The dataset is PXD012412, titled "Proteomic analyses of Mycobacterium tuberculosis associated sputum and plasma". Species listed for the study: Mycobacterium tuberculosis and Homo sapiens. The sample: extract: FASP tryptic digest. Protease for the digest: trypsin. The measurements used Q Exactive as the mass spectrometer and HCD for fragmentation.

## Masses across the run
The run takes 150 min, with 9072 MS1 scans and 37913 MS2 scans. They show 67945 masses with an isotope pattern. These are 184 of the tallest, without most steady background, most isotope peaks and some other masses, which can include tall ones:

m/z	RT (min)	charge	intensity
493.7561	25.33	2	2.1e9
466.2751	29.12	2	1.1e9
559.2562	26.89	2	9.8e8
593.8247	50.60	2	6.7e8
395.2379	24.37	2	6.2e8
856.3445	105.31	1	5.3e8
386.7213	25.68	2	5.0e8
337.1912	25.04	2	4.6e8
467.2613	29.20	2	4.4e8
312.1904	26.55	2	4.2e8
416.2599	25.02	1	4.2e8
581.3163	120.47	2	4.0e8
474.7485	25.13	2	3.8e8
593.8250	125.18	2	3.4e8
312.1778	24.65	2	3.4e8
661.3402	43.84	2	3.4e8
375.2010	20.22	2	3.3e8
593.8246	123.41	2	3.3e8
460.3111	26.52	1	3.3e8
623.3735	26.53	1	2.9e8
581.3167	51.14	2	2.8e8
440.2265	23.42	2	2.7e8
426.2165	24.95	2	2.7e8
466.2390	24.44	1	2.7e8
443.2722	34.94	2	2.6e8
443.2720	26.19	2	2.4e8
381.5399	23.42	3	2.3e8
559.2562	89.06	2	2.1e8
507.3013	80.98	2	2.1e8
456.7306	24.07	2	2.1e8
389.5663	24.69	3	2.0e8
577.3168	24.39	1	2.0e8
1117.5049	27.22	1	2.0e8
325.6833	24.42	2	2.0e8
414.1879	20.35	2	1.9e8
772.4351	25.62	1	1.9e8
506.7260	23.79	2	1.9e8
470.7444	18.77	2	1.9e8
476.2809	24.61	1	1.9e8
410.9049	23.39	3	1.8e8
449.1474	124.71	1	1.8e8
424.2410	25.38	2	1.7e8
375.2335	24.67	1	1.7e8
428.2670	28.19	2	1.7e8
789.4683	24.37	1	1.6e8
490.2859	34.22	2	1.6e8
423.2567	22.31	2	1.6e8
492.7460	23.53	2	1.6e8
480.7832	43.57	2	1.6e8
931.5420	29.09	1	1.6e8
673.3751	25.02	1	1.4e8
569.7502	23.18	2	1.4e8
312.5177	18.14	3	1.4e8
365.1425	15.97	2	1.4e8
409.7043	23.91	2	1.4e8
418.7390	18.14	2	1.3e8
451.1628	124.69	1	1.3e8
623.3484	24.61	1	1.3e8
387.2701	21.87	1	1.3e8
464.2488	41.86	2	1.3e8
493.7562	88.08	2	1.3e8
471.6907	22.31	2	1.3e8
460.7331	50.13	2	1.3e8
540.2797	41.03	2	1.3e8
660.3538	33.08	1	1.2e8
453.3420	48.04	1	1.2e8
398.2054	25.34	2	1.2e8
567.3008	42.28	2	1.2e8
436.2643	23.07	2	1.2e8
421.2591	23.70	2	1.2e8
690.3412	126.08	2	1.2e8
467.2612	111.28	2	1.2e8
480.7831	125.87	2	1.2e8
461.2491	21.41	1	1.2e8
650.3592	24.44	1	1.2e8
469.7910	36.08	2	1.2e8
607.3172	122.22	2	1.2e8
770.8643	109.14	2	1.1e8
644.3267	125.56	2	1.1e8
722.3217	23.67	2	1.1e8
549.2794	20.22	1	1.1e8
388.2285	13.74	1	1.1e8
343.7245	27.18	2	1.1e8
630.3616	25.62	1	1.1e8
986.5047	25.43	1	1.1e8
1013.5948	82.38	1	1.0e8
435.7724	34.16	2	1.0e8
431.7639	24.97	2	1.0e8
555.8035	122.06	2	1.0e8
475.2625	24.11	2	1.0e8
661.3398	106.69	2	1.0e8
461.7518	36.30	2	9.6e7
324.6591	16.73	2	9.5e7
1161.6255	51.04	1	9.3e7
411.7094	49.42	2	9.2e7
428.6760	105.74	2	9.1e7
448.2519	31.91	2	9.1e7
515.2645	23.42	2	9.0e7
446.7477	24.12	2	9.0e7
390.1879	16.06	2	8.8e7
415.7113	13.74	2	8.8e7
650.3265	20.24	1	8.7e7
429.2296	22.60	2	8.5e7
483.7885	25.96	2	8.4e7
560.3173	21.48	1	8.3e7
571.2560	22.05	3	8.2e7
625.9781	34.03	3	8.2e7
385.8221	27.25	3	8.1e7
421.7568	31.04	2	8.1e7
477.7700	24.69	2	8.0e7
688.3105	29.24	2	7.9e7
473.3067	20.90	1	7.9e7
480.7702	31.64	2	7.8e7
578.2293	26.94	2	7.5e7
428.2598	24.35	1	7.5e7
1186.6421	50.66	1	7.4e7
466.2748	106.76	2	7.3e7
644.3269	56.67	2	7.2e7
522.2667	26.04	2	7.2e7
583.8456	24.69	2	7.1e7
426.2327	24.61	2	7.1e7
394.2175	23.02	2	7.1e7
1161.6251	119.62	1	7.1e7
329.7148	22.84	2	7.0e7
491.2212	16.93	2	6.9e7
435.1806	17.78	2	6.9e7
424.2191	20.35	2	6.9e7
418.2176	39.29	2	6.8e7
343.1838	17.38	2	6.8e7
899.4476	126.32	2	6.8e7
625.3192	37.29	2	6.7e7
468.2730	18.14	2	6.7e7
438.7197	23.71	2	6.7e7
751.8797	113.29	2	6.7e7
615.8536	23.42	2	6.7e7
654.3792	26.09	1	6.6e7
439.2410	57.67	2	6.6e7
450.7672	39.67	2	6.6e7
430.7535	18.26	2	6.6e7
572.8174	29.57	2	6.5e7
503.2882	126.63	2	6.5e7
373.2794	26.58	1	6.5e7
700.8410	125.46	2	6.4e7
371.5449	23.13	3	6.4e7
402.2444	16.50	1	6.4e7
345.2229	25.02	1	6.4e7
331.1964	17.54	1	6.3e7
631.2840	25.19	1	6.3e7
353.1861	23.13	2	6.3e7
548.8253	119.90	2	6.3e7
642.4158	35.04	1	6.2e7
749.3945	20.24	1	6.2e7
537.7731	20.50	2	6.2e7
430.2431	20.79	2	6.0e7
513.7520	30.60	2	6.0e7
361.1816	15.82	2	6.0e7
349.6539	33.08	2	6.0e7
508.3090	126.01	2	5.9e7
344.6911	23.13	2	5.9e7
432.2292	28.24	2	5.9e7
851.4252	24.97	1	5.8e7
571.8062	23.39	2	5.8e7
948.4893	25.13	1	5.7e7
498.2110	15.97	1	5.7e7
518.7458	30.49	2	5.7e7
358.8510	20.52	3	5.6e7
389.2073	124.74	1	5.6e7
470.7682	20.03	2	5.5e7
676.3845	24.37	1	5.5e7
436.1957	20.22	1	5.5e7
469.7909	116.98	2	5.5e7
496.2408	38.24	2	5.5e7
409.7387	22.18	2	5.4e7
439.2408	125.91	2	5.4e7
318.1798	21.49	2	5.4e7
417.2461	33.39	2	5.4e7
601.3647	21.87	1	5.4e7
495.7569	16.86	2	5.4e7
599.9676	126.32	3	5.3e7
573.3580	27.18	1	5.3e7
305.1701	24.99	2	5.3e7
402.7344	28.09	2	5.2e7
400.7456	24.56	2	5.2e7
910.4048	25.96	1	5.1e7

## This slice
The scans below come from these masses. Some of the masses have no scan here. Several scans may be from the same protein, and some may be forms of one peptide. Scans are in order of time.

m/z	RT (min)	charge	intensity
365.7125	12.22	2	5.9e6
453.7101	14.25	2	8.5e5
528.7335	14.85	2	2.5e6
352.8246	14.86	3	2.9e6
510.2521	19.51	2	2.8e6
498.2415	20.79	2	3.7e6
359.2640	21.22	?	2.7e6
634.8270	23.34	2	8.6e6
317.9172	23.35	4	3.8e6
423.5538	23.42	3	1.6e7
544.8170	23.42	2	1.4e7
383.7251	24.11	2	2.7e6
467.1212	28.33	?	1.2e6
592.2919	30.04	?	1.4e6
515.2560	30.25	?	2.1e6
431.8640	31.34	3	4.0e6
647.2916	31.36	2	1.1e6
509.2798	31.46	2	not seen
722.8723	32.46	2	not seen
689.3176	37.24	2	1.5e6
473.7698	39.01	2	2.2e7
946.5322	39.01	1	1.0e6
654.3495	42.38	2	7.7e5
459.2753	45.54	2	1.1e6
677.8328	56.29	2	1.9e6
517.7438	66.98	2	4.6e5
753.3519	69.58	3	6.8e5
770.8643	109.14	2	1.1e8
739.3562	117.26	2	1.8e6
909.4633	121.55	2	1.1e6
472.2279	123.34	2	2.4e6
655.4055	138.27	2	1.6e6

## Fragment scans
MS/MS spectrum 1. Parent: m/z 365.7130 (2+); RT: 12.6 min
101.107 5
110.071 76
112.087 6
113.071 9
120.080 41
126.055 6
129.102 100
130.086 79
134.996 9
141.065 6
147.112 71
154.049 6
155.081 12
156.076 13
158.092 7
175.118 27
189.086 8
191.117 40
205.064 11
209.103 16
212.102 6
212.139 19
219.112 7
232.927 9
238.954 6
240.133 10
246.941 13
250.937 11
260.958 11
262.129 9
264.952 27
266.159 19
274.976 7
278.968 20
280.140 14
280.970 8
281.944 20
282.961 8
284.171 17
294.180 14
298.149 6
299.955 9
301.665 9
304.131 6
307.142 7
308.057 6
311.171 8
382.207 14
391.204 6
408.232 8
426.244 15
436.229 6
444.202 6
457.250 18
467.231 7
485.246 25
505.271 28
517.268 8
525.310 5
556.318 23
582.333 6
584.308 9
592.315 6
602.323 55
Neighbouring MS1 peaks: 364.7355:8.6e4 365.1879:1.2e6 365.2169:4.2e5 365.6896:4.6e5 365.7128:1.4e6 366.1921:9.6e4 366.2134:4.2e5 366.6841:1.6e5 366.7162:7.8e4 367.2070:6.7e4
Best match: unknown

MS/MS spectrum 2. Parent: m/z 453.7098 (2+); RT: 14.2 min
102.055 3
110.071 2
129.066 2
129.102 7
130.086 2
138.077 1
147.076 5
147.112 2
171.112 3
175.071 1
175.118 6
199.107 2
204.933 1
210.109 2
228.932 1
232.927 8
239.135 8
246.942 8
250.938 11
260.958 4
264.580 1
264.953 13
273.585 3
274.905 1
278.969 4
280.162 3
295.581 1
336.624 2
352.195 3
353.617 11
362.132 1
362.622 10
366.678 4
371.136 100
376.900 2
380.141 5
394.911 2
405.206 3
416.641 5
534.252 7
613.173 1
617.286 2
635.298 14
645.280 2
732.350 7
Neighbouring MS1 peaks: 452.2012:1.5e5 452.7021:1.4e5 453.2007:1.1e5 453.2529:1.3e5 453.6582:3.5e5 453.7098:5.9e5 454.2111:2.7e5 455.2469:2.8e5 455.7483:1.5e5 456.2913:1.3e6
Best match: SSPTETER
Confidence: 0.99
From: Protein S100-A11 (S100A11, P31949)
Assigned peaks:
175.118: y1
405.206: y3
534.252: y4
635.298: y5
732.350: y6
366.678: y6 2+
175.071: b2
617.286: y5-H2O
147.076: a2
102.055: imm E

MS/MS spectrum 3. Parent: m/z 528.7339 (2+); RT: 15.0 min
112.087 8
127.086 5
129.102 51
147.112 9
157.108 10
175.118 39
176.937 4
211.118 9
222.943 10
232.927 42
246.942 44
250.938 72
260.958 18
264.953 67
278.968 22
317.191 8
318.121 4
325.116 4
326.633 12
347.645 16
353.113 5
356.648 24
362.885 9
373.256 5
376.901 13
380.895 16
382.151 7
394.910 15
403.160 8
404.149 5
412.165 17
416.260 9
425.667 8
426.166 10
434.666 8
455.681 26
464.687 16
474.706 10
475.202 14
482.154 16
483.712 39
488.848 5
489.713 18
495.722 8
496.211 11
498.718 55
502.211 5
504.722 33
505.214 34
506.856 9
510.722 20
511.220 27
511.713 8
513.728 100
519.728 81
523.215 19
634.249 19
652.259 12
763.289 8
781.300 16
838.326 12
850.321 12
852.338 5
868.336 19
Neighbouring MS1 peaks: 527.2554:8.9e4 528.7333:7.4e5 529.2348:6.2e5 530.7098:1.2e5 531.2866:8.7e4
Best match: KSEEEVAAR with a calcium ion in place of two protons (+37.947 Da); the site is not settled
Confidence: 0.90
From: Lactotransferrin (LTF, P02788)
Assigned peaks:
175.118: y1
317.191: y3
416.260: y4
356.648: y6 2+
464.687: y8 2+
157.108: y1-H2O
347.645: y6-H2O 2+
412.165: y7-H2O 2+
455.681: y8-H2O 2+
519.728: prec-H2O 2+
112.087: imm R-NH3

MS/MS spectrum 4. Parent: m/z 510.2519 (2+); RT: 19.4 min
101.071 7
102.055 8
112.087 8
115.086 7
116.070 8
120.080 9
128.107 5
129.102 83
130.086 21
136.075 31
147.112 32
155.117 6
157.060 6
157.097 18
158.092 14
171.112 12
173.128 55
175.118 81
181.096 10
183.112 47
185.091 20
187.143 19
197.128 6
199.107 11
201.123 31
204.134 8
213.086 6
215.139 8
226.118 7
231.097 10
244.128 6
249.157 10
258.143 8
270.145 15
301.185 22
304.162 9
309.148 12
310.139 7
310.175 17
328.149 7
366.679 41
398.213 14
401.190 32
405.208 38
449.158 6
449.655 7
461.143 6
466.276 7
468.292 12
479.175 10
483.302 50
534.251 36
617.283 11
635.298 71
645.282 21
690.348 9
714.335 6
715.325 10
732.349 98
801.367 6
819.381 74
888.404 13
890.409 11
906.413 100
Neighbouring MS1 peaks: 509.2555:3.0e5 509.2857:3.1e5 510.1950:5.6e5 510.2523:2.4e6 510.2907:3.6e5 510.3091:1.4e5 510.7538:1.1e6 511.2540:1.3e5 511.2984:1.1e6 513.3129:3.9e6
Against scan 2, this peptide measures about 113.08 Da heavier. Recurring here: that scan's y1, y3, y4, y5, y6 and y6 2+.
Best match: ISSPTETER
Confidence: 0.99
From: Protein S100-A11 (S100A11, P31949)
Assigned peaks:
175.118: y1
304.162: y2
405.208: y3
534.251: y4
635.298: y5
732.349: y6
366.679: y6 2+
819.381: y7
906.413: y8
201.123: b2
158.092: y1-NH3
617.283: y5-H2O
309.148: y5-H2O 2+
714.335: y6-H2O
715.325: y6-NH3
801.367: y7-H2O
401.190: y7-H2O 2+
888.404: y8-H2O
183.112: b2-H2O
270.145: b3-H2O
173.128: a2
157.097: internal-SP-CO
171.112: internal-PT-CO
181.096: internal-PT-H2O
185.091: internal-SP
199.107: internal-PT
213.086: internal-TE-H2O
231.097: internal-TE
310.139: internal-PTE-H2O
328.149: internal-PTE
102.055: imm E
112.087: imm R-NH3

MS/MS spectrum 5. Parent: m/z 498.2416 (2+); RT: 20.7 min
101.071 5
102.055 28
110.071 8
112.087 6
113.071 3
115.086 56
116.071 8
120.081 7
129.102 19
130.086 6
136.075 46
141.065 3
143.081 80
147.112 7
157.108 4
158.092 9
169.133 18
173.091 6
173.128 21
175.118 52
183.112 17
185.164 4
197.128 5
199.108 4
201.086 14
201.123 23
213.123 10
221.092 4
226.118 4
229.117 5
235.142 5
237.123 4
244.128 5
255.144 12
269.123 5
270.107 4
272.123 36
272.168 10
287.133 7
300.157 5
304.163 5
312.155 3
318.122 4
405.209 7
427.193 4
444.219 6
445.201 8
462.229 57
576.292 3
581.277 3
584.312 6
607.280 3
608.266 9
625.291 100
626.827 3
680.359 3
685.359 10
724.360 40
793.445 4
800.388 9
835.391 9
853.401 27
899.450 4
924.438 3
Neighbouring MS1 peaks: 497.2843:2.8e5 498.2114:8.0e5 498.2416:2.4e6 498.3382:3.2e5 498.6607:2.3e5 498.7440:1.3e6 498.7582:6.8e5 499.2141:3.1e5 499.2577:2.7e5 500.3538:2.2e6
Best match: AAEVYGTER
Confidence: 0.99
From: Lactotransferrin (LTF, P02788)
Assigned peaks:
175.118: y1
304.163: y2
405.209: y3
462.229: y4
625.291: y5
724.360: y6
853.401: y7
924.438: y8
143.081: b2
272.123: b3
157.108: y1-H2O
158.092: y1-NH3
287.133: y2-NH3
444.219: y4-H2O
445.201: y4-NH3
607.280: y5-H2O
608.266: y5-NH3
835.391: y7-H2O
115.086: a2
244.128: a3
173.091: internal-AE-CO
201.086: internal-AE
201.123: internal-EV-CO
221.092: internal-YG
229.117: internal-EV
102.055: imm E
112.087: imm R-NH3
136.075: imm Y

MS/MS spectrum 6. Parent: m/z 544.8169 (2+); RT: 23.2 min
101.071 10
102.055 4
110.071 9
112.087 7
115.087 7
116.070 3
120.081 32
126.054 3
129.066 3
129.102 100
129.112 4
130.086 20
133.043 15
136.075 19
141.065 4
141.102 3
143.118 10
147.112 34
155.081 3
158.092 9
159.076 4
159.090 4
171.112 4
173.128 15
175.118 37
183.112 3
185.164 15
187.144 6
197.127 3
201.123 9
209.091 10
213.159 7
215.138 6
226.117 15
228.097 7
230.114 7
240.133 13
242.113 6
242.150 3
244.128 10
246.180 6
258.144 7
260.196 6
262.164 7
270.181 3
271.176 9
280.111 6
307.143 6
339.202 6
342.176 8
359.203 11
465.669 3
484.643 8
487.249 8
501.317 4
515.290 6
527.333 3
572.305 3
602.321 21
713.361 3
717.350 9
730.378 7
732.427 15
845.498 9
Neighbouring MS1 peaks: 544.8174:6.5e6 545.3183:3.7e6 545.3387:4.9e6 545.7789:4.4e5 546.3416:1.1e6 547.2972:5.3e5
Best match: DKLGSTQIVK
Confidence: 0.99
From: BPI fold-containing family B member 1 (BPIFB1, Q8TDL5)
Assigned peaks:
147.112: y1
246.180: y2
732.427: y7
845.498: y8
244.128: b2
602.321: b6
730.378: b7
129.102: y1-H2O
130.086: y1-NH3
226.117: b2-H2O
339.202: b3-H2O
240.133: internal-LGS-H2O
258.144: internal-LGS
101.071: imm Q

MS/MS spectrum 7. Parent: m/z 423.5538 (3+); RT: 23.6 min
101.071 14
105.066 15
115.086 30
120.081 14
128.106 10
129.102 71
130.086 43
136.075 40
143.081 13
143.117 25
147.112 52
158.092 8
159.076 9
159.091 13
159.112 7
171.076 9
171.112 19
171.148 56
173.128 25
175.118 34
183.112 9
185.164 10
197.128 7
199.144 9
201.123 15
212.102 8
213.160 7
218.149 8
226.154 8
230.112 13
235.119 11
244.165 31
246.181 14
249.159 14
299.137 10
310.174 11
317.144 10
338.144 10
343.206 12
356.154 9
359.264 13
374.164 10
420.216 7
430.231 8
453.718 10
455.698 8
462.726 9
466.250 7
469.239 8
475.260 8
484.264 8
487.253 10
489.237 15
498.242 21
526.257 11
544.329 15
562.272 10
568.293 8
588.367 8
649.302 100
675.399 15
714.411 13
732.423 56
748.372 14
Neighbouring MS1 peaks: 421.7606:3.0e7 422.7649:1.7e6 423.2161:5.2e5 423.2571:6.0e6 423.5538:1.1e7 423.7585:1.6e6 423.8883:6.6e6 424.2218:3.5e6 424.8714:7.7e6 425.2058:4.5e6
Compared with scan 6, this peptide measures about 180.02 Da heavier. The two peak together, so the shorter may have broken off the longer in the ion source. Shared peaks include that scan's y1, y2 and y7.
Best match: AADKLGSTQIVK + a calcium ion in place of two protons (+37.947 Da) (site open)
Confidence: 0.90
From: BPI fold-containing family B member 1 (BPIFB1, Q8TDL5)
Assigned peaks:
147.112: y1
246.181: y2
359.264: y3
244.165: y4 2+
588.367: y5
675.399: y6
732.423: y7
143.081: b2
455.698: b9 2+
129.102: y1-H2O
130.086: y1-NH3
714.411: y7-H2O
115.086: a2
317.144: internal-STQ
374.164: internal-GSTQ
430.231: internal-STQI
101.071: imm Q

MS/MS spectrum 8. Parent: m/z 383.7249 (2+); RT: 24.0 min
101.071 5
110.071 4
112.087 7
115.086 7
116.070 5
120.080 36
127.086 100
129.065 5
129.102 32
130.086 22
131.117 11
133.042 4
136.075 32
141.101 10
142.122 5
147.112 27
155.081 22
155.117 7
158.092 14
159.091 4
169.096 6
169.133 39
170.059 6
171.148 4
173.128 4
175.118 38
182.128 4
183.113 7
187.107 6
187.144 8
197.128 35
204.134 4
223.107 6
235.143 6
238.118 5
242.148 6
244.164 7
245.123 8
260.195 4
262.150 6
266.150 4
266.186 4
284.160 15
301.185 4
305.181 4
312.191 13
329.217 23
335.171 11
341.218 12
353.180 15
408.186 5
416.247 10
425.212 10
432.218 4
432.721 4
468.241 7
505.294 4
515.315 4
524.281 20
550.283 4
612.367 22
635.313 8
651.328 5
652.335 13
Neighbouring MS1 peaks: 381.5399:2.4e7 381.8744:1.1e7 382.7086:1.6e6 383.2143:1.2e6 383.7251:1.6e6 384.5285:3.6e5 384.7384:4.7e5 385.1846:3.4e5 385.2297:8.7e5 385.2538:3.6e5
Best match: GPPTGPIK
Confidence: 0.95
From: Titin (TTN, Q8WZ42)
Assigned peaks:
147.112: y1
260.195: y2
515.315: y5
612.367: y6
155.081: b2
353.180: b4
129.102: y1-H2O
130.086: y1-NH3
335.171: b4-H2O
127.086: a2

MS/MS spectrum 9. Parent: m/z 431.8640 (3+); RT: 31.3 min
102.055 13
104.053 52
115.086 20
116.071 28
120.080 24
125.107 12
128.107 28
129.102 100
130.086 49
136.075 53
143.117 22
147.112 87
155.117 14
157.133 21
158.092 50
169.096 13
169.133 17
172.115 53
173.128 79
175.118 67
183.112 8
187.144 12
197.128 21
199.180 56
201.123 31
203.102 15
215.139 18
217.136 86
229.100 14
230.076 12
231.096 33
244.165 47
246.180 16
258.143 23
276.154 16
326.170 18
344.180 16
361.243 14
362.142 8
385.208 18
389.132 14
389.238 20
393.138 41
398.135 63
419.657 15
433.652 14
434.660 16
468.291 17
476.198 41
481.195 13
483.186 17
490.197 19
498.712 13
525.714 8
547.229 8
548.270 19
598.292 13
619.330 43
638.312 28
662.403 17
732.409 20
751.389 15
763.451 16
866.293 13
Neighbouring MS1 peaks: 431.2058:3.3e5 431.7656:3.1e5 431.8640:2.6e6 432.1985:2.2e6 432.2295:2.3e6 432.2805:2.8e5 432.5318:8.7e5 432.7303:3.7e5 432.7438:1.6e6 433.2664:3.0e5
Best match: LSPSC[+57.0215]PDALAPK plus a calcium ion in place of two protons (+37.947 Da), site not determined
Confidence: 0.90
From: Mucin-5B (MUC5B, Q9HC84) (or a close relative)
Assigned peaks:
147.112: y1
244.165: y2
498.712: y9 2+
547.229: y10 2+
201.123: b2
385.208: b4
866.293: b8
129.102: y1-H2O
130.086: y1-NH3
490.197: y9-NH3 2+
183.112: b2-H2O
173.128: a2

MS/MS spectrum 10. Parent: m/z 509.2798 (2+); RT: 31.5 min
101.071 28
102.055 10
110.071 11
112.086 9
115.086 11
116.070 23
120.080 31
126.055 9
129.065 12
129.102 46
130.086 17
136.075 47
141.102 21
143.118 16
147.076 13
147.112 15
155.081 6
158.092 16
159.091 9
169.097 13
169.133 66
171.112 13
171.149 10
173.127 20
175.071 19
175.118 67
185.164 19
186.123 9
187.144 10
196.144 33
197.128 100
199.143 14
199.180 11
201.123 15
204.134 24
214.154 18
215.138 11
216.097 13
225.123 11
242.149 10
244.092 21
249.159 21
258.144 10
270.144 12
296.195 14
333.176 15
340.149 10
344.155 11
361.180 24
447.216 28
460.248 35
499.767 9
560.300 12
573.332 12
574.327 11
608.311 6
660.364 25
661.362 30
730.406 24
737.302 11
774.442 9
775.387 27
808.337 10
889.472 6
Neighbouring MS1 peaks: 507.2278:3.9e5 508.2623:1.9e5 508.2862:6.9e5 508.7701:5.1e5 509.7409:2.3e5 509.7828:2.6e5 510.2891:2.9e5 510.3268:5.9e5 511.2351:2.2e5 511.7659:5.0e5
Best match: SSIGLINE[+57.0215]K
Confidence: 0.40
From: BPI fold-containing family B member 1 (BPIFB1, Q8TDL5), if the peptide is right
Assigned peaks:
147.112: y1
333.176: y2
447.216: y3
560.300: y4
730.406: y6
175.071: b2
129.102: y1-H2O
130.086: y1-NH3
270.144: b3-H2O
147.076: a2

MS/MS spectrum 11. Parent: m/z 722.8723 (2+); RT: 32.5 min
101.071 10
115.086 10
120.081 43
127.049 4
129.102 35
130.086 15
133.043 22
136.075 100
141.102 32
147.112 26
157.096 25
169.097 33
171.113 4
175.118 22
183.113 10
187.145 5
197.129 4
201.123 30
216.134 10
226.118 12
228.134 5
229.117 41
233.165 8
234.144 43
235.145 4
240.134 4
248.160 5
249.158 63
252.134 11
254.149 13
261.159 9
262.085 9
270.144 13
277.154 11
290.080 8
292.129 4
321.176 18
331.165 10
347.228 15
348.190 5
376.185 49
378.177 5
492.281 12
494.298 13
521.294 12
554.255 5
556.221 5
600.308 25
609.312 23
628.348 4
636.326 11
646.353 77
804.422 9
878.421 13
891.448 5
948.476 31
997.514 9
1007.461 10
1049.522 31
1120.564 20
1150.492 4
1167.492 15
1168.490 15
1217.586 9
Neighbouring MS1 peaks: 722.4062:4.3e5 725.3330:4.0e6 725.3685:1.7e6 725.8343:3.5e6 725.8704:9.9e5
Best match: VGAPATGSGTPGPFTK
Confidence: 0.99
From: Chitotriosidase-1 (CHIT1, Q13231)
Assigned peaks:
147.112: y1
248.160: y2
492.281: y4
646.353: y6
804.422: y8
891.448: y9
948.476: y10
1049.522: y11
1120.564: y12
609.312: y13 2+
157.096: b2
228.134: b3
130.086: y1-NH3
628.348: y6-H2O
600.308: y13-H2O 2+
129.102: a2
226.118: internal-GAP
240.134: internal-APA
252.134: internal-PGP
270.144: internal-PAT
120.081: imm F

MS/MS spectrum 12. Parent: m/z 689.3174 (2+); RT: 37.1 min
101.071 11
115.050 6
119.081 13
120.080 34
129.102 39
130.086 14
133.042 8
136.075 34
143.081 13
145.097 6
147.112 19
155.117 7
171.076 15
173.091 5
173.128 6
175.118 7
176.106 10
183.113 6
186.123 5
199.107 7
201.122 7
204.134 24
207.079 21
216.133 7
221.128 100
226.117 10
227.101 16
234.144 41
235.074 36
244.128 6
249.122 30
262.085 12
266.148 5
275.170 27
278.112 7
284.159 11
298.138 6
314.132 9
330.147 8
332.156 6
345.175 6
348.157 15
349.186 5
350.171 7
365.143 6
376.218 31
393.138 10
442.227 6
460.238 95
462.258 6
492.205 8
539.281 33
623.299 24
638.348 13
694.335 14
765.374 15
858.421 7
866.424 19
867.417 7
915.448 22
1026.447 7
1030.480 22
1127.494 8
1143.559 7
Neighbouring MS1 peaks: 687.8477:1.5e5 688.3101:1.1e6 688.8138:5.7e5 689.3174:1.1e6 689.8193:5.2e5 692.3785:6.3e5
Best match: M[+15.9949]SLDGGYVYTAGK
Confidence: 0.99
From: Lactotransferrin (LTF, P02788)
Assigned peaks:
147.112: y1
204.134: y2
275.170: y3
376.218: y4
539.281: y5
638.348: y6
915.448: y9
1030.480: y10
1143.559: y11
235.074: b2
348.157: b3
129.102: y1-H2O
130.086: y1-NH3
186.123: y2-H2O
171.076: b2-CH4SO
284.159: b3-CH4SO
330.147: b3-H2O
207.079: a2
278.112: internal-GGY
393.138: internal-DGGY
136.075: imm Y

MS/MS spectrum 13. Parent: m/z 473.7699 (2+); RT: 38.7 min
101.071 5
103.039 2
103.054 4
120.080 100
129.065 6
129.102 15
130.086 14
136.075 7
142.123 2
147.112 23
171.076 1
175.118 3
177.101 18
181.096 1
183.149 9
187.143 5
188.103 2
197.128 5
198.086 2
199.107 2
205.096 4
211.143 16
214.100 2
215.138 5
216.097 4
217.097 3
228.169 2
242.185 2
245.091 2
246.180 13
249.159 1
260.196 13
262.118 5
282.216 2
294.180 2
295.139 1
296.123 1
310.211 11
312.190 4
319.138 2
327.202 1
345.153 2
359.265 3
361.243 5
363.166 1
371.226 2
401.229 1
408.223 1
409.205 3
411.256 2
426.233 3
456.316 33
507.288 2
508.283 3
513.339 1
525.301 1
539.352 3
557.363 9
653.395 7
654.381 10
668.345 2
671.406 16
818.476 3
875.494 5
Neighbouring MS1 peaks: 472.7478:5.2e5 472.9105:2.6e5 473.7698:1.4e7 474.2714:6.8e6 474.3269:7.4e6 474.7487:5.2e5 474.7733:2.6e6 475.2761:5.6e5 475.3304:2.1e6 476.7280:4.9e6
Best match: AGFNTPLVK
Confidence: 0.99
From: BPI fold-containing family B member 1 (BPIFB1, Q8TDL5)
Assigned peaks:
147.112: y1
246.180: y2
359.265: y3
456.316: y4
557.363: y5
671.406: y6
818.476: y7
875.494: y8
129.065: b2
129.102: y1-H2O
130.086: y1-NH3
228.169: y2-H2O
539.352: y5-H2O
653.395: y6-H2O
654.381: y6-NH3
327.202: y6-H2O 2+
401.229: y7-NH3 2+
101.071: a2
177.101: internal-GF-CO
181.096: internal-TP-H2O
183.149: internal-PL-CO
188.103: internal-NT-CO
198.086: internal-NT-H2O
199.107: internal-TP
205.096: internal-GF
211.143: internal-PL
216.097: internal-NT
262.118: internal-FN
294.180: internal-TPL-H2O
310.211: internal-PLV
312.190: internal-TPL
319.138: internal-GFN
345.153: internal-FNT-H2O
363.166: internal-FNT
411.256: internal-TPLV
426.233: internal-NTPL
120.080: imm F

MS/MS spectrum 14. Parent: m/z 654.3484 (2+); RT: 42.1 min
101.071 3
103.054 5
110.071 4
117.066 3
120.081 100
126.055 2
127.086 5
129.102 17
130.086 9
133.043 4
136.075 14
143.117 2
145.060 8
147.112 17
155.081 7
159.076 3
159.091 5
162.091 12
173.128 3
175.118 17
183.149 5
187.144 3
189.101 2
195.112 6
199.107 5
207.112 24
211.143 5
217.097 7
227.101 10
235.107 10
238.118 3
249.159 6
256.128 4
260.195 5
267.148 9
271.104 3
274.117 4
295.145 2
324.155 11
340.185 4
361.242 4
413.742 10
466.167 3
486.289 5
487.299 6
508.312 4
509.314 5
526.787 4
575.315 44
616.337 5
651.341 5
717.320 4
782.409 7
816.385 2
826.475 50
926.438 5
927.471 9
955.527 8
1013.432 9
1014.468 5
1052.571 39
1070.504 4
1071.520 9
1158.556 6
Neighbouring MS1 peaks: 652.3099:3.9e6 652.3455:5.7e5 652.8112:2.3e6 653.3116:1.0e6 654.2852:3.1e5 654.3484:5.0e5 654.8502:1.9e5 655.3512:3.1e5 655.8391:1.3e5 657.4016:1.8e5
Best match: TGPPEPIEAAVAR
Confidence: 0.99
From: Lactotransferrin (LTF, P02788)
Assigned peaks:
175.118: y1
487.299: y5
616.337: y6
826.475: y8
413.742: y8 2+
955.527: y9
1052.571: y10
526.787: y10 2+
575.315: y11 2+
159.076: b2
256.128: b3
238.118: b3-H2O
324.155: internal-PPE
340.185: internal-EPI

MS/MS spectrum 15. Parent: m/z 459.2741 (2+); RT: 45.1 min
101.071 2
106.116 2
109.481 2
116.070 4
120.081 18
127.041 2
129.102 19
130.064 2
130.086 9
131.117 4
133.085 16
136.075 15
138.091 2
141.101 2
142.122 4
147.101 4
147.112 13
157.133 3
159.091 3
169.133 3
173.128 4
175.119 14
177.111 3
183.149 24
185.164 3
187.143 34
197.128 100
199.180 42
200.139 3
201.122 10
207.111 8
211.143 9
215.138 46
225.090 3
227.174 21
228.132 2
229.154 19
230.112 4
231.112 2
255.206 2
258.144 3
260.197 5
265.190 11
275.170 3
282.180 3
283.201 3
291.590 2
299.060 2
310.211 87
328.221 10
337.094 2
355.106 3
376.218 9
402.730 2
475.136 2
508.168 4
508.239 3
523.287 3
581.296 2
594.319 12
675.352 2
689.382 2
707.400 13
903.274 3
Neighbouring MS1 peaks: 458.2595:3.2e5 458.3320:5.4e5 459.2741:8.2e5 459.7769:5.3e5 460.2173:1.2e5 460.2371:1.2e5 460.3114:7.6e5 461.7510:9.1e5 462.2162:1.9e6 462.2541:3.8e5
Best match: LPLAFTQK
Confidence: 0.98
From: Immunoglobulin alpha-2 heavy chain (P0DOX2) (or a close relative)
Assigned peaks:
147.112: y1
275.170: y2
376.218: y3
523.287: y4
594.319: y5
707.400: y6
402.730: y7 2+
211.143: b2
129.102: y1-H2O
130.086: y1-NH3
258.144: y2-NH3
689.382: y6-H2O
183.149: a2
101.071: imm Q
120.081: imm F

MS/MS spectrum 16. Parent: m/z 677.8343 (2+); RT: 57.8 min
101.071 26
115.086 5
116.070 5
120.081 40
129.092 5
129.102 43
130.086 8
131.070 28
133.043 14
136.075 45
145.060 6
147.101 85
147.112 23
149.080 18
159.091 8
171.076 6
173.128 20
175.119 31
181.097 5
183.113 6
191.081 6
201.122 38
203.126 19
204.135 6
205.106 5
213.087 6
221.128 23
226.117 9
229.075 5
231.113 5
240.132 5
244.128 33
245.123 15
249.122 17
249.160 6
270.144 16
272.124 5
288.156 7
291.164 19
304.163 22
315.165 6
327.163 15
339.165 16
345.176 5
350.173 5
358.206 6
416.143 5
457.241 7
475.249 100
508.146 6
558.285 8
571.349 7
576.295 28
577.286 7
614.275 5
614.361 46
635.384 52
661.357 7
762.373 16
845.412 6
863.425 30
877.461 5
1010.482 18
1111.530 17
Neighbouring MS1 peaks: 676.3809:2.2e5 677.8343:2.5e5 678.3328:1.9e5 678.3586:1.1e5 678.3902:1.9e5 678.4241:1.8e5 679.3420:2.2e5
Best match: SGVTFTWTPSSGK
Confidence: 0.99
From: Immunoglobulin heavy constant alpha 1 (IGHA1, P01876)
Assigned peaks:
147.112: y1
204.135: y2
291.164: y3
475.249: y5
576.295: y6
762.373: y7
863.425: y8
1010.482: y9
1111.530: y10
145.060: b2
244.128: b3
345.176: b4
129.102: y1-H2O
130.086: y1-NH3
457.241: y5-H2O
558.285: y6-H2O
845.412: y8-H2O
226.117: b3-H2O
327.163: b4-H2O
272.124: internal-PSS
120.081: imm F
159.091: imm W

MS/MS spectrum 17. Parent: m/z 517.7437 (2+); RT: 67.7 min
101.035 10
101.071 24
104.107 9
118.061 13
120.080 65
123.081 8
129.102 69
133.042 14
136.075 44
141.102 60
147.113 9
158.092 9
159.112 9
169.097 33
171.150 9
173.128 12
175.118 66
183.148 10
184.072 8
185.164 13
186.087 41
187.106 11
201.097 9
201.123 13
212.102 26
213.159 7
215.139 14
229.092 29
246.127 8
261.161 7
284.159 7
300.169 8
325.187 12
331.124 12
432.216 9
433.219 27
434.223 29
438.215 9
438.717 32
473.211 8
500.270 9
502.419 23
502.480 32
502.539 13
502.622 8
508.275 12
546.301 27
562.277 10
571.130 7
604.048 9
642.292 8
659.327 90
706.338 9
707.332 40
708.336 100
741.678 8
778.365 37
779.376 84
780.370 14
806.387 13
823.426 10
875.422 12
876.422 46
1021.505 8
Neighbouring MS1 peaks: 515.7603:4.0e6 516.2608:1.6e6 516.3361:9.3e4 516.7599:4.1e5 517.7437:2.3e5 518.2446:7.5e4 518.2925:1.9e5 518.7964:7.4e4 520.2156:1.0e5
Best match: [+43.0058]-GQFPNLC[+57.0215]R
Confidence: 0.85
From: Lactotransferrin (LTF, P02788)
Assigned peaks:
175.118: y1
562.277: y4
659.327: y5
806.387: y6
101.035: b1
229.092: b2
473.211: b4
158.092: y1-NH3
642.292: y5-NH3
201.097: a2
325.187: internal-PNL
101.071: imm Q
120.080: imm F
133.042: imm C(cam)

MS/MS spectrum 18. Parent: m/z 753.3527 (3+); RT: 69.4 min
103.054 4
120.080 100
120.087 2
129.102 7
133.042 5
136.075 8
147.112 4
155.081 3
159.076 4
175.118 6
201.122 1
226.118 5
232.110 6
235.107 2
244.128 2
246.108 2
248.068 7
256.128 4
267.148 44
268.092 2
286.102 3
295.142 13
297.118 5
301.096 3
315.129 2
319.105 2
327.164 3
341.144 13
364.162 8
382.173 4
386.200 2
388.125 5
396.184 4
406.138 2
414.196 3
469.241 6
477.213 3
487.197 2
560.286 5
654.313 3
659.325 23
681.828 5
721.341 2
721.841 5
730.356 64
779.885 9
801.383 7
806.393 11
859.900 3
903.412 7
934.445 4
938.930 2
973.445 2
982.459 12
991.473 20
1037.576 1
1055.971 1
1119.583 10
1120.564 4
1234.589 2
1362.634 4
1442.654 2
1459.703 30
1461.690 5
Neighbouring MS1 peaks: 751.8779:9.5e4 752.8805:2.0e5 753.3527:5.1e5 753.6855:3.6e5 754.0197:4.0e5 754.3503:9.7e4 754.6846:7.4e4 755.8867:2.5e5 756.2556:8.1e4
Against scan 17, this peptide measures about 1223.56 Da heavier. Shared peaks include that scan's y1, y5 and y6.
Best match: FFSASC[+57.0215]VPGADKGQFPNLC[+57.0215]R
Confidence: 0.99
From: Lactotransferrin (LTF, P02788)
Assigned peaks:
175.118: y1
659.325: y5
806.393: y6
934.445: y7
991.473: y8
1119.583: y9
560.286: y9 2+
1234.589: y10
1362.634: y12
681.828: y12 2+
1459.703: y13
730.356: y13 2+
779.885: y14 2+
859.900: y15 2+
903.412: y16 2+
938.930: y17 2+
982.459: y18 2+
1055.971: y19 2+
295.142: b2
382.173: b3
1442.654: y13-NH3
721.341: y13-H2O 2+
721.841: y13-NH3 2+
973.445: y18-H2O 2+
364.162: b3-H2O
267.148: a2
155.081: internal-PG
159.076: internal-SA
226.118: internal-PGA
235.107: internal-FS
244.128: internal-DK
246.108: internal-SAS
248.068: internal-SC[+57.0215]
301.096: internal-ASC[+57.0215]-H2O
319.105: internal-ASC[+57.0215]
341.144: internal-PGAD
406.138: internal-SASC[+57.0215]
469.241: internal-PGADK
120.080: imm F
133.042: imm C(cam)

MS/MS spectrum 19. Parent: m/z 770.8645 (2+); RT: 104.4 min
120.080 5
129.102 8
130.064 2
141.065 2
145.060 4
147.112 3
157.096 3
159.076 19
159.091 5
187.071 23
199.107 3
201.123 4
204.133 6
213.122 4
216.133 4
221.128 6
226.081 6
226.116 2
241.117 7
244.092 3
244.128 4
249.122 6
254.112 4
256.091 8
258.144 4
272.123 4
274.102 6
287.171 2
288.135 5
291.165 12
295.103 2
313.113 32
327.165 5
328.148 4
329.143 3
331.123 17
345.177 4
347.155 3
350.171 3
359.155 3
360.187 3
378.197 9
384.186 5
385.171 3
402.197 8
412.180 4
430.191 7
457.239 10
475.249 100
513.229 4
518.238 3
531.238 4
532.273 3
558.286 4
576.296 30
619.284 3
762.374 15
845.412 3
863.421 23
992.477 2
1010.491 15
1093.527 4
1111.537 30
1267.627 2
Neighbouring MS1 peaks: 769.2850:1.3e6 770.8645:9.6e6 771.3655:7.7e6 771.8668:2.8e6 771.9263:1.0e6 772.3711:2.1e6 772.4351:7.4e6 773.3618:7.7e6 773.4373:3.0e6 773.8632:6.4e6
Relative to scan 16, this peptide measures about 186.06 Da heavier. Recurring here: scan 16's y2, y3, y5, y6, y7, y8, y9 and y10. Moved by the same mass: that scan's b2 to 331.123 (b4 here), b3 to 430.191 (b5 here), b4 to 531.238 (b6 here).
Best match: DASGVTFTWTPSSGK
Confidence: 0.99
From: Immunoglobulin heavy constant alpha 1 (IGHA1, P01876)
Assigned peaks:
147.112: y1
204.133: y2
291.165: y3
378.197: y4
475.249: y5
576.296: y6
762.374: y7
863.421: y8
1010.491: y9
1111.537: y10
1267.627: y12
187.071: b2
274.102: b3
331.123: b4
430.191: b5
531.238: b6
129.102: y1-H2O
360.187: y4-H2O
457.239: y5-H2O
558.286: y6-H2O
845.412: y8-H2O
992.477: y9-H2O
1093.527: y10-H2O
256.091: b3-H2O
313.113: b4-H2O
412.180: b5-H2O
513.229: b6-H2O
159.076: a2
402.197: a5
145.060: internal-SG
157.096: internal-GV
199.107: internal-TP
201.123: internal-VT
221.128: internal-TF-CO
226.116: internal-SGV-H2O
244.128: internal-SGV
249.122: internal-TF
254.112: internal-PSS-H2O
258.144: internal-GVT
272.123: internal-PSS
288.135: internal-TW
329.143: internal-PSSG
345.177: internal-SGVT
350.171: internal-TFT
120.080: imm F
159.091: imm W

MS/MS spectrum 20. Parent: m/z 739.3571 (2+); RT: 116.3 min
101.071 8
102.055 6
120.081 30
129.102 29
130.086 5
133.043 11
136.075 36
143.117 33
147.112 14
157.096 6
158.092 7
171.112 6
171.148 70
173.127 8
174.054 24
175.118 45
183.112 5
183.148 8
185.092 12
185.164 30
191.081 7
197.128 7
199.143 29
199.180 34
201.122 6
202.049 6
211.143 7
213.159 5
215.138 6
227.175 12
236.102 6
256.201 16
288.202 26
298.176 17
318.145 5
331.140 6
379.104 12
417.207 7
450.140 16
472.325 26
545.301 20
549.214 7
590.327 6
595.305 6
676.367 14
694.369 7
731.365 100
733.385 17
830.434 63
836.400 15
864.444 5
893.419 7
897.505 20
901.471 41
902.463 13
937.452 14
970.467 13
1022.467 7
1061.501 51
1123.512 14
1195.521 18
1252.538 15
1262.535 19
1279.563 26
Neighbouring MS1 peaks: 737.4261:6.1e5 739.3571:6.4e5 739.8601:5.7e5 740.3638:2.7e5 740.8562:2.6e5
Best match: VVW[+31.9898]C[+57.0215]AVGEQELR
Confidence: 0.90
From: Lactotransferrin (LTF, P02788)
Assigned peaks:
175.118: y1
288.202: y2
545.301: y4
731.365: y6
830.434: y7
901.471: y8
1061.501: y9
1279.563: y10
199.143: b2
158.092: y1-NH3
1262.535: y10-NH3
171.148: a2
129.102: internal-VG-CO
143.117: internal-AV-CO
157.096: internal-VG
171.112: internal-AV
318.145: internal-VW[+31.9898]
331.140: internal-C[+57.0215]AV
379.104: internal-W[+31.9898]C[+57.0215]
450.140: internal-W[+31.9898]C[+57.0215]A
549.214: internal-VW[+31.9898]C[+57.0215]A
101.071: imm Q
102.055: imm E
133.043: imm C(cam)

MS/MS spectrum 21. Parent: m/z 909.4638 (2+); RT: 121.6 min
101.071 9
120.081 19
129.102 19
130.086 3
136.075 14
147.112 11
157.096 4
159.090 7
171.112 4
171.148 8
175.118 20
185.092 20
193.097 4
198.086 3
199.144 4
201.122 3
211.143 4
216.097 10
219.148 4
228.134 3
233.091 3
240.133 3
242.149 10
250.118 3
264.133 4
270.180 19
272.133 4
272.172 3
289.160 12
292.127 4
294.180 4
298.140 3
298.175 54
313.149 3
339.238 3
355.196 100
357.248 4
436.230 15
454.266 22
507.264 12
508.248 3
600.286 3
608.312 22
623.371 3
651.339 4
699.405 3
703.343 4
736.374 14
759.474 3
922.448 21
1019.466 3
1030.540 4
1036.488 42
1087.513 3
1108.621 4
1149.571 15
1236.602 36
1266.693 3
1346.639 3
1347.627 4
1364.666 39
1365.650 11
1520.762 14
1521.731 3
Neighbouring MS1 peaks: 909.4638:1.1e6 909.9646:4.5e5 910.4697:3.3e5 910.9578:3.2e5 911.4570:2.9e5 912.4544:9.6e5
Best match: [+42.0106]-AALGVQSINWQTAFNR
Confidence: 0.99
From: Protein-glutamine gamma-glutamyltransferase E (TGM3, Q08188)
Assigned peaks:
175.118: y1
289.160: y2
436.230: y3
507.264: y4
608.312: y5
736.374: y6
922.448: y7
1036.488: y8
1149.571: y9
1236.602: y10
1364.666: y11
1520.762: y13
185.092: b2
298.175: b3
355.196: b4
454.266: b5
272.133: y2-NH3
1019.466: y8-NH3
1346.639: y11-H2O
1347.627: y11-NH3
651.339: b7-H2O
157.096: a2
270.180: a3
171.112: internal-LG
198.086: internal-QS-H2O
201.122: internal-SI
216.097: internal-QS
228.134: internal-VQ
242.149: internal-ALG
101.071: imm Q
120.081: imm F
159.090: imm W

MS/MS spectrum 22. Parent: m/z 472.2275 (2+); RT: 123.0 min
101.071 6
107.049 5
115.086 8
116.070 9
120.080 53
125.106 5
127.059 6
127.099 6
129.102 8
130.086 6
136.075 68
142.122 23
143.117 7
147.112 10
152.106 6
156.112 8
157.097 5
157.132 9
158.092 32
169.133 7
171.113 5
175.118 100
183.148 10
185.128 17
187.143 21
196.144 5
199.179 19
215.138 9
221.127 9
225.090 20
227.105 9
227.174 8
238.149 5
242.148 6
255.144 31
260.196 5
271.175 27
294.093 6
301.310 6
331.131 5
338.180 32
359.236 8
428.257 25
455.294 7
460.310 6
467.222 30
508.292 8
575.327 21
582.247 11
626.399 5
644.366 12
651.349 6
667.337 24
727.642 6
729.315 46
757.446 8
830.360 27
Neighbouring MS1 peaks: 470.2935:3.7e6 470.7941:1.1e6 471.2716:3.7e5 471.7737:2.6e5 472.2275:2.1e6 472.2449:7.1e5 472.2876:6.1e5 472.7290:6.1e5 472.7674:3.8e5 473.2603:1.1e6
Best match: LTFDEYR
Confidence: 0.99
From: Annexin A3 (ANXA3, P12429)
Assigned peaks:
175.118: y1
338.180: y2
467.222: y3
582.247: y4
729.315: y5
830.360: y6
215.138: b2
158.092: y1-NH3
187.143: a2
120.080: imm F
136.075: imm Y

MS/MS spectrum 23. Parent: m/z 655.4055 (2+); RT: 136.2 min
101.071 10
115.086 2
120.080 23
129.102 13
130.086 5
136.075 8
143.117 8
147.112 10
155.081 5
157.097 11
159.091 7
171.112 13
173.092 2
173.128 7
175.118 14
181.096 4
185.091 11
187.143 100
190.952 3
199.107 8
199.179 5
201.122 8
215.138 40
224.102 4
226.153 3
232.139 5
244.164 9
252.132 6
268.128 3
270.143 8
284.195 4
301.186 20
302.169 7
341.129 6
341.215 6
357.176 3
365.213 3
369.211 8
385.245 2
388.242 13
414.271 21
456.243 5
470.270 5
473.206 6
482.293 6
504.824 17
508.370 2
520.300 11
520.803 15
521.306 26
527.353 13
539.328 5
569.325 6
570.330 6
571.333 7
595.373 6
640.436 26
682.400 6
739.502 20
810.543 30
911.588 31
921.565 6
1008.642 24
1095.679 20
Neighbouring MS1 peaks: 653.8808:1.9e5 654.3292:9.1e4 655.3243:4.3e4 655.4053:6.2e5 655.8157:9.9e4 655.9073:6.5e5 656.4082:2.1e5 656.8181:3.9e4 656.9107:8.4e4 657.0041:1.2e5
Best match: TLSPTAVLILGPK
Confidence: 0.99
From: BPI fold-containing family B member 1 (BPIFB1, Q8TDL5)
Assigned peaks:
147.112: y1
244.164: y2
301.186: y3
414.271: y4
527.353: y5
640.436: y6
739.502: y7
810.543: y8
911.588: y9
1008.642: y10
504.824: y10 2+
1095.679: y11
215.138: b2
302.169: b3
129.102: y1-H2O
130.086: y1-NH3
226.153: y2-H2O
187.143: a2
143.117: internal-AV-CO
155.081: internal-GP
157.097: internal-SP-CO
171.112: internal-AV
173.092: internal-TA
173.128: internal-LS-CO
181.096: internal-PT-H2O
185.091: internal-SP
199.107: internal-PT
201.122: internal-LS
252.132: internal-PTA-H2O
270.143: internal-PTA
284.195: internal-AVL
357.176: internal-SPTA
369.211: internal-PTAV
385.245: internal-TAVL
482.293: internal-PTAVL

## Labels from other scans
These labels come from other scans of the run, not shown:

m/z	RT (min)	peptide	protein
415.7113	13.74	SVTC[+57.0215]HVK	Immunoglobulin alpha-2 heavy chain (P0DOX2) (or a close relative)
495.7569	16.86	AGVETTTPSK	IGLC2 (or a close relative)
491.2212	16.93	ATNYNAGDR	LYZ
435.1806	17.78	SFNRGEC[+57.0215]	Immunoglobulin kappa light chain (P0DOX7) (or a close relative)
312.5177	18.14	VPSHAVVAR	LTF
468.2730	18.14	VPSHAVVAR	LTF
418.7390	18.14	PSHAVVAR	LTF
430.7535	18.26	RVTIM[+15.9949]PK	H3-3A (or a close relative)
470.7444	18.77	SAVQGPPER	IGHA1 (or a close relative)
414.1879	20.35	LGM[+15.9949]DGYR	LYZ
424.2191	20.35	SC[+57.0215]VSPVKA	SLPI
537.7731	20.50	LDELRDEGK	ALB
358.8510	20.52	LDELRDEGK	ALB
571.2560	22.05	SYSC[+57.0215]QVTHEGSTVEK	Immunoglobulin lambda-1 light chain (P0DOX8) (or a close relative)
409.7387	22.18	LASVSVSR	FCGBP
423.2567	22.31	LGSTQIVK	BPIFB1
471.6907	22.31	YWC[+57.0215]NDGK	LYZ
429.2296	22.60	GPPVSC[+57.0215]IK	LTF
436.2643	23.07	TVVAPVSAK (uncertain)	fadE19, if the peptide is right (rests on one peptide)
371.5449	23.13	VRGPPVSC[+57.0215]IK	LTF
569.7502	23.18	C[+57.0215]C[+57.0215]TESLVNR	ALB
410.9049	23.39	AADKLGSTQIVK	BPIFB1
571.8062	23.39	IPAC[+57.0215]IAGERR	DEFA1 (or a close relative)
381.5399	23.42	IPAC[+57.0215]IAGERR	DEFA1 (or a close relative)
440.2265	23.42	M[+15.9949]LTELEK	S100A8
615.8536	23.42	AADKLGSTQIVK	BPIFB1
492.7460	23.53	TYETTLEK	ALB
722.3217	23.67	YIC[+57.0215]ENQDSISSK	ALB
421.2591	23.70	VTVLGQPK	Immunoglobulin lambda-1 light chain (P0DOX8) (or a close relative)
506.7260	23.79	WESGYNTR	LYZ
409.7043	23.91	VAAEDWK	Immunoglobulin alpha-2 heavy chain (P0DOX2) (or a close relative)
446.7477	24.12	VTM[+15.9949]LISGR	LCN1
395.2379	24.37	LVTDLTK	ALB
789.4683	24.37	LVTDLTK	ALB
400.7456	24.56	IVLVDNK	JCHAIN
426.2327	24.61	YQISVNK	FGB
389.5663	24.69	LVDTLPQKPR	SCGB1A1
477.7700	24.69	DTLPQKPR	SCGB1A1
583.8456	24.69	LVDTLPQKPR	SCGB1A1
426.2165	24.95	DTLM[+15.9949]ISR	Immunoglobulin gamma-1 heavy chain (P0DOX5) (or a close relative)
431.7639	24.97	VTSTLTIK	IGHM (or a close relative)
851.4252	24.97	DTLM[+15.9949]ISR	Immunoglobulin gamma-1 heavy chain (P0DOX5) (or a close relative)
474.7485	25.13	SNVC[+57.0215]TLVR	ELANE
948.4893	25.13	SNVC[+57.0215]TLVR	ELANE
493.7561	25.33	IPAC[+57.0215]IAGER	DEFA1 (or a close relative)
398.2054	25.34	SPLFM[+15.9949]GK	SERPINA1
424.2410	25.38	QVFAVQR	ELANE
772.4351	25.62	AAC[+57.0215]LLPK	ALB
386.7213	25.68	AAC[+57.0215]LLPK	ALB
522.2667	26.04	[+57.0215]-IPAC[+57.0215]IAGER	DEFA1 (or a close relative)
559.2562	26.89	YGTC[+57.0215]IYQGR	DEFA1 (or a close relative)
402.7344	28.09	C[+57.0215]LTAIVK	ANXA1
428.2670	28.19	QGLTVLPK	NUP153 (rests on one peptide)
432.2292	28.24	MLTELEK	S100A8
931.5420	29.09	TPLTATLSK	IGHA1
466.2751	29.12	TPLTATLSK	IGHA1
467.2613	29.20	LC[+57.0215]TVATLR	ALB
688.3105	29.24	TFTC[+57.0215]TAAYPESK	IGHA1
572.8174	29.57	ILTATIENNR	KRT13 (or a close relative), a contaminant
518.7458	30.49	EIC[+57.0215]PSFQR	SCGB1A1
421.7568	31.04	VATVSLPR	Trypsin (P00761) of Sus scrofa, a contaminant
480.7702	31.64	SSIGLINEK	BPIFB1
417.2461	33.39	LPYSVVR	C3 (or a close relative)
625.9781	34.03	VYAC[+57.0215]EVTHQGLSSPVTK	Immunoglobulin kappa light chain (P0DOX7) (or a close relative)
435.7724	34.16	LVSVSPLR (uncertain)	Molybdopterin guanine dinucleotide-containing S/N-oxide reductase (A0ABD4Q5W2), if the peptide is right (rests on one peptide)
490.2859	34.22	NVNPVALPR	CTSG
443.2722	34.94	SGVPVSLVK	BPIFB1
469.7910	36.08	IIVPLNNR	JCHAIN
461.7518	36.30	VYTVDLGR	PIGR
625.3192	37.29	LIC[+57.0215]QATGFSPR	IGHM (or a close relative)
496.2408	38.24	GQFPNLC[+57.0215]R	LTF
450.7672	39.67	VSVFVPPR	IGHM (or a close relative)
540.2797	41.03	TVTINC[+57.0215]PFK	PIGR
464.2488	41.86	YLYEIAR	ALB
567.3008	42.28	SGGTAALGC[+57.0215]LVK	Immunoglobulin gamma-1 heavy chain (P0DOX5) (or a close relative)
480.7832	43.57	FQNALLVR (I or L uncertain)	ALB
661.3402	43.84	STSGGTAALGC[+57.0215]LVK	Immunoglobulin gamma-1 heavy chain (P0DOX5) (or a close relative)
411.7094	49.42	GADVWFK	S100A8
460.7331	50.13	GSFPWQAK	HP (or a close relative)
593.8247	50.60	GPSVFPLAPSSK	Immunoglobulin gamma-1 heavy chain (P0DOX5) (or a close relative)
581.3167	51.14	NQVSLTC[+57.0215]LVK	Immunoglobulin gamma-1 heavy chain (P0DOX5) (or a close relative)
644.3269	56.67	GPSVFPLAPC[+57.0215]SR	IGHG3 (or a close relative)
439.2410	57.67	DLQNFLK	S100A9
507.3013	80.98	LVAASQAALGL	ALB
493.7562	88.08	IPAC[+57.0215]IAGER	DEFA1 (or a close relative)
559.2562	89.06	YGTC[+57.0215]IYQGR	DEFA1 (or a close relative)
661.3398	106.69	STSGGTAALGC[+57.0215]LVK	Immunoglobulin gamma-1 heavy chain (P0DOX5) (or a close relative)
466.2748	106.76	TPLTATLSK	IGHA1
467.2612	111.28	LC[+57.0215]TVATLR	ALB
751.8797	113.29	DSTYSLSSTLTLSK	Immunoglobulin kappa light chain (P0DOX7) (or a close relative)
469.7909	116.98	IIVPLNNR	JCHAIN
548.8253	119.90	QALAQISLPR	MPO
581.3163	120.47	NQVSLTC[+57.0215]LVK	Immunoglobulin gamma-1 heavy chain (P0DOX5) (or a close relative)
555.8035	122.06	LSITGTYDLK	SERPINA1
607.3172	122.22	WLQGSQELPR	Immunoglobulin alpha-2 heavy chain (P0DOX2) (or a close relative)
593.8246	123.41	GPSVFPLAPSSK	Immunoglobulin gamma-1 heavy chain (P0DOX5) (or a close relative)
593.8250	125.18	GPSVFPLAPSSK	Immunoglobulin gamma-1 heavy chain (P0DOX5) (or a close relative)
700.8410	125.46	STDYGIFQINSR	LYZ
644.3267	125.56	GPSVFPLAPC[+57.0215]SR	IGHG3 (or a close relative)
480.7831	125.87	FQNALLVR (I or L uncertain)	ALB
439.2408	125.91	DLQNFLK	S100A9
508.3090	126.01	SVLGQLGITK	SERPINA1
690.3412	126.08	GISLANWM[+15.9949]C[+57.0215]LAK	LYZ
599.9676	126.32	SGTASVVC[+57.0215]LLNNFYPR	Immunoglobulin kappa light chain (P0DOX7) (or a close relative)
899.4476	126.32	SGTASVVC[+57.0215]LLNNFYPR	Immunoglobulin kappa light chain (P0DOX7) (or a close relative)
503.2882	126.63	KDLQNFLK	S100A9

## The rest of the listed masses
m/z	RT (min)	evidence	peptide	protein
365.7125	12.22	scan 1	unknown	-
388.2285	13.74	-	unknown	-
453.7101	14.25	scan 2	SSPTETER	S100A11
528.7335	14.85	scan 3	KSEEEVAAR, carrying a calcium ion in place of two protons (+37.947 Da) at an undetermined site	LTF
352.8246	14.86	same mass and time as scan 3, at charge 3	KSEEEVAAR with a calcium ion in place of two protons (+37.947 Da); the site is not settled	LTF
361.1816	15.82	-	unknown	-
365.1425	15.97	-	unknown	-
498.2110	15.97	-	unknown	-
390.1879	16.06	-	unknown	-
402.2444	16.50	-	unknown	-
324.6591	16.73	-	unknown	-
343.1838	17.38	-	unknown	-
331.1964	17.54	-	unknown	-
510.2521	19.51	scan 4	ISSPTETER	S100A11
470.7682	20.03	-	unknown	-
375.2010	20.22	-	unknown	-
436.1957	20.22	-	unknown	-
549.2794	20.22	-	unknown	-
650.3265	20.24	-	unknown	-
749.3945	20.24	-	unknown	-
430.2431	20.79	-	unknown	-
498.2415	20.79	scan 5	AAEVYGTER	LTF
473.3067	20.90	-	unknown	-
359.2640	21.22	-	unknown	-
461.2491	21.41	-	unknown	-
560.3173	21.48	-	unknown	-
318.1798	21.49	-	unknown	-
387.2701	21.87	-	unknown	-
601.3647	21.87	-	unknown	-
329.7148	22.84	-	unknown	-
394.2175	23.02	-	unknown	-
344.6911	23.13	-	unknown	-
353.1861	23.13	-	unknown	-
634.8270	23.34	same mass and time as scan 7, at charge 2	AADKLGSTQIVK with a calcium ion in place of two protons (+37.947 Da) (unlocalised)	BPIFB1
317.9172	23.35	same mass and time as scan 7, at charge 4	AADKLGSTQIVK plus a calcium ion in place of two protons (+37.947 Da), site not determined	BPIFB1
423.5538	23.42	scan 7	AADKLGSTQIVK with a calcium ion in place of two protons (+37.947 Da) (unlocalised)	BPIFB1
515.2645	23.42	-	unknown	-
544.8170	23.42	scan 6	DKLGSTQIVK	BPIFB1
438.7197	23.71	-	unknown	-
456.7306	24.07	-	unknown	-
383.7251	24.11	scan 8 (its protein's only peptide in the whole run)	GPPTGPIK	TTN (rests on one peptide)
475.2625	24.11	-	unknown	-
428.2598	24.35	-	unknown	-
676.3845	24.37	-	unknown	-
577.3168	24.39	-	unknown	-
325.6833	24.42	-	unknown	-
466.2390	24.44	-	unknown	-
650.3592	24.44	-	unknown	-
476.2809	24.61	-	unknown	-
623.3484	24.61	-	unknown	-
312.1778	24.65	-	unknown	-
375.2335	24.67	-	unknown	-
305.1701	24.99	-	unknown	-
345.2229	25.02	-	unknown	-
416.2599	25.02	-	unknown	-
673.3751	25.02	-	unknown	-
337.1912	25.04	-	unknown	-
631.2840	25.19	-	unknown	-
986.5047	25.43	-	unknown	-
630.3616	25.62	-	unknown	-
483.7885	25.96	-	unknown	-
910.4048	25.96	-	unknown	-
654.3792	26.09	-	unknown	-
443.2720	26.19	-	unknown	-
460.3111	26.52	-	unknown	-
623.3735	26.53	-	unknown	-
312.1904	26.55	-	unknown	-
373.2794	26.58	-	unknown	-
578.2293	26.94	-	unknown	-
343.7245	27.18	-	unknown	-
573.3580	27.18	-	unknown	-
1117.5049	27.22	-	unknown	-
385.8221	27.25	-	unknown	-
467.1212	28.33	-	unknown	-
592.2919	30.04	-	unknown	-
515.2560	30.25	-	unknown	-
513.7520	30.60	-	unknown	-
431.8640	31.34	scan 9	LSPSC[+57.0215]PDALAPK + a calcium ion in place of two protons (+37.947 Da) (site open)	MUC5B (or a close relative)
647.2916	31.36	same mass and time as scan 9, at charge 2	LSPSC[+57.0215]PDALAPK and a calcium ion in place of two protons (+37.947 Da), position not fixed by the fragments	MUC5B (or a close relative)
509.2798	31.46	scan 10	SSIGLINE[+57.0215]K (only a guess)	BPIFB1, if the peptide is right
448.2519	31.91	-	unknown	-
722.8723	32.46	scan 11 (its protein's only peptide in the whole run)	VGAPATGSGTPGPFTK	CHIT1 (rests on one peptide)
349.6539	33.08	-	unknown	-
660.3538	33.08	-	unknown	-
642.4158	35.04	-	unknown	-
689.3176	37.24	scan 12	M[+15.9949]SLDGGYVYTAGK	LTF
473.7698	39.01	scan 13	AGFNTPLVK	BPIFB1
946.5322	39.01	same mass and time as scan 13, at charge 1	AGFNTPLVK	BPIFB1
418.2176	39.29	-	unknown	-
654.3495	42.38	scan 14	TGPPEPIEAAVAR	LTF
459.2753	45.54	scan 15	LPLAFTQK	Immunoglobulin alpha-2 heavy chain (P0DOX2) (or a close relative)
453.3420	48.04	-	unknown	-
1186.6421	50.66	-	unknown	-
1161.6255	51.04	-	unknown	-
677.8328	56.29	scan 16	SGVTFTWTPSSGK	IGHA1
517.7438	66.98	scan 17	[+43.0058]-GQFPNLC[+57.0215]R	LTF
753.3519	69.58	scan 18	FFSASC[+57.0215]VPGADKGQFPNLC[+57.0215]R	LTF
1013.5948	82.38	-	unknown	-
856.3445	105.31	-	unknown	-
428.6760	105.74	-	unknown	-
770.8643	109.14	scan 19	DASGVTFTWTPSSGK	IGHA1
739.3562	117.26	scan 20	VVW[+31.9898]C[+57.0215]AVGEQELR	LTF
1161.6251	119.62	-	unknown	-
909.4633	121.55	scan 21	[+42.0106]-AALGVQSINWQTAFNR	TGM3
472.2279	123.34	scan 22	LTFDEYR	ANXA3
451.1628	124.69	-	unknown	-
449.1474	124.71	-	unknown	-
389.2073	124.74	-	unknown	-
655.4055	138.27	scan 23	TLSPTAVLILGPK	BPIFB1

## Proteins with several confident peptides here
- Scans 2 and 4: 2 peptides of Protein S100-A11 (S100A11, P31949). These scans cover residues 4-12 of its 105 residues.
- Scans 3, 5, 12, 14, 17, 18 and 20: 7 peptides of Lactotransferrin (LTF, P02788). These scans cover residues 97-105, 158-190, 352-360, 364-375 and 411-423 of its 710 residues.
- Scans 6, 7, 13 and 23: 4 peptides of BPI fold-containing family B member 1 (BPIFB1, Q8TDL5). These scans cover residues 22-34, 118-126 and 328-339 of its 484 residues. Scan 10 may belong here too.
- Scans 16 and 19: 2 peptides of Immunoglobulin heavy constant alpha 1 (IGHA1, P01876). These scans cover residues 154-168 of its 398 residues.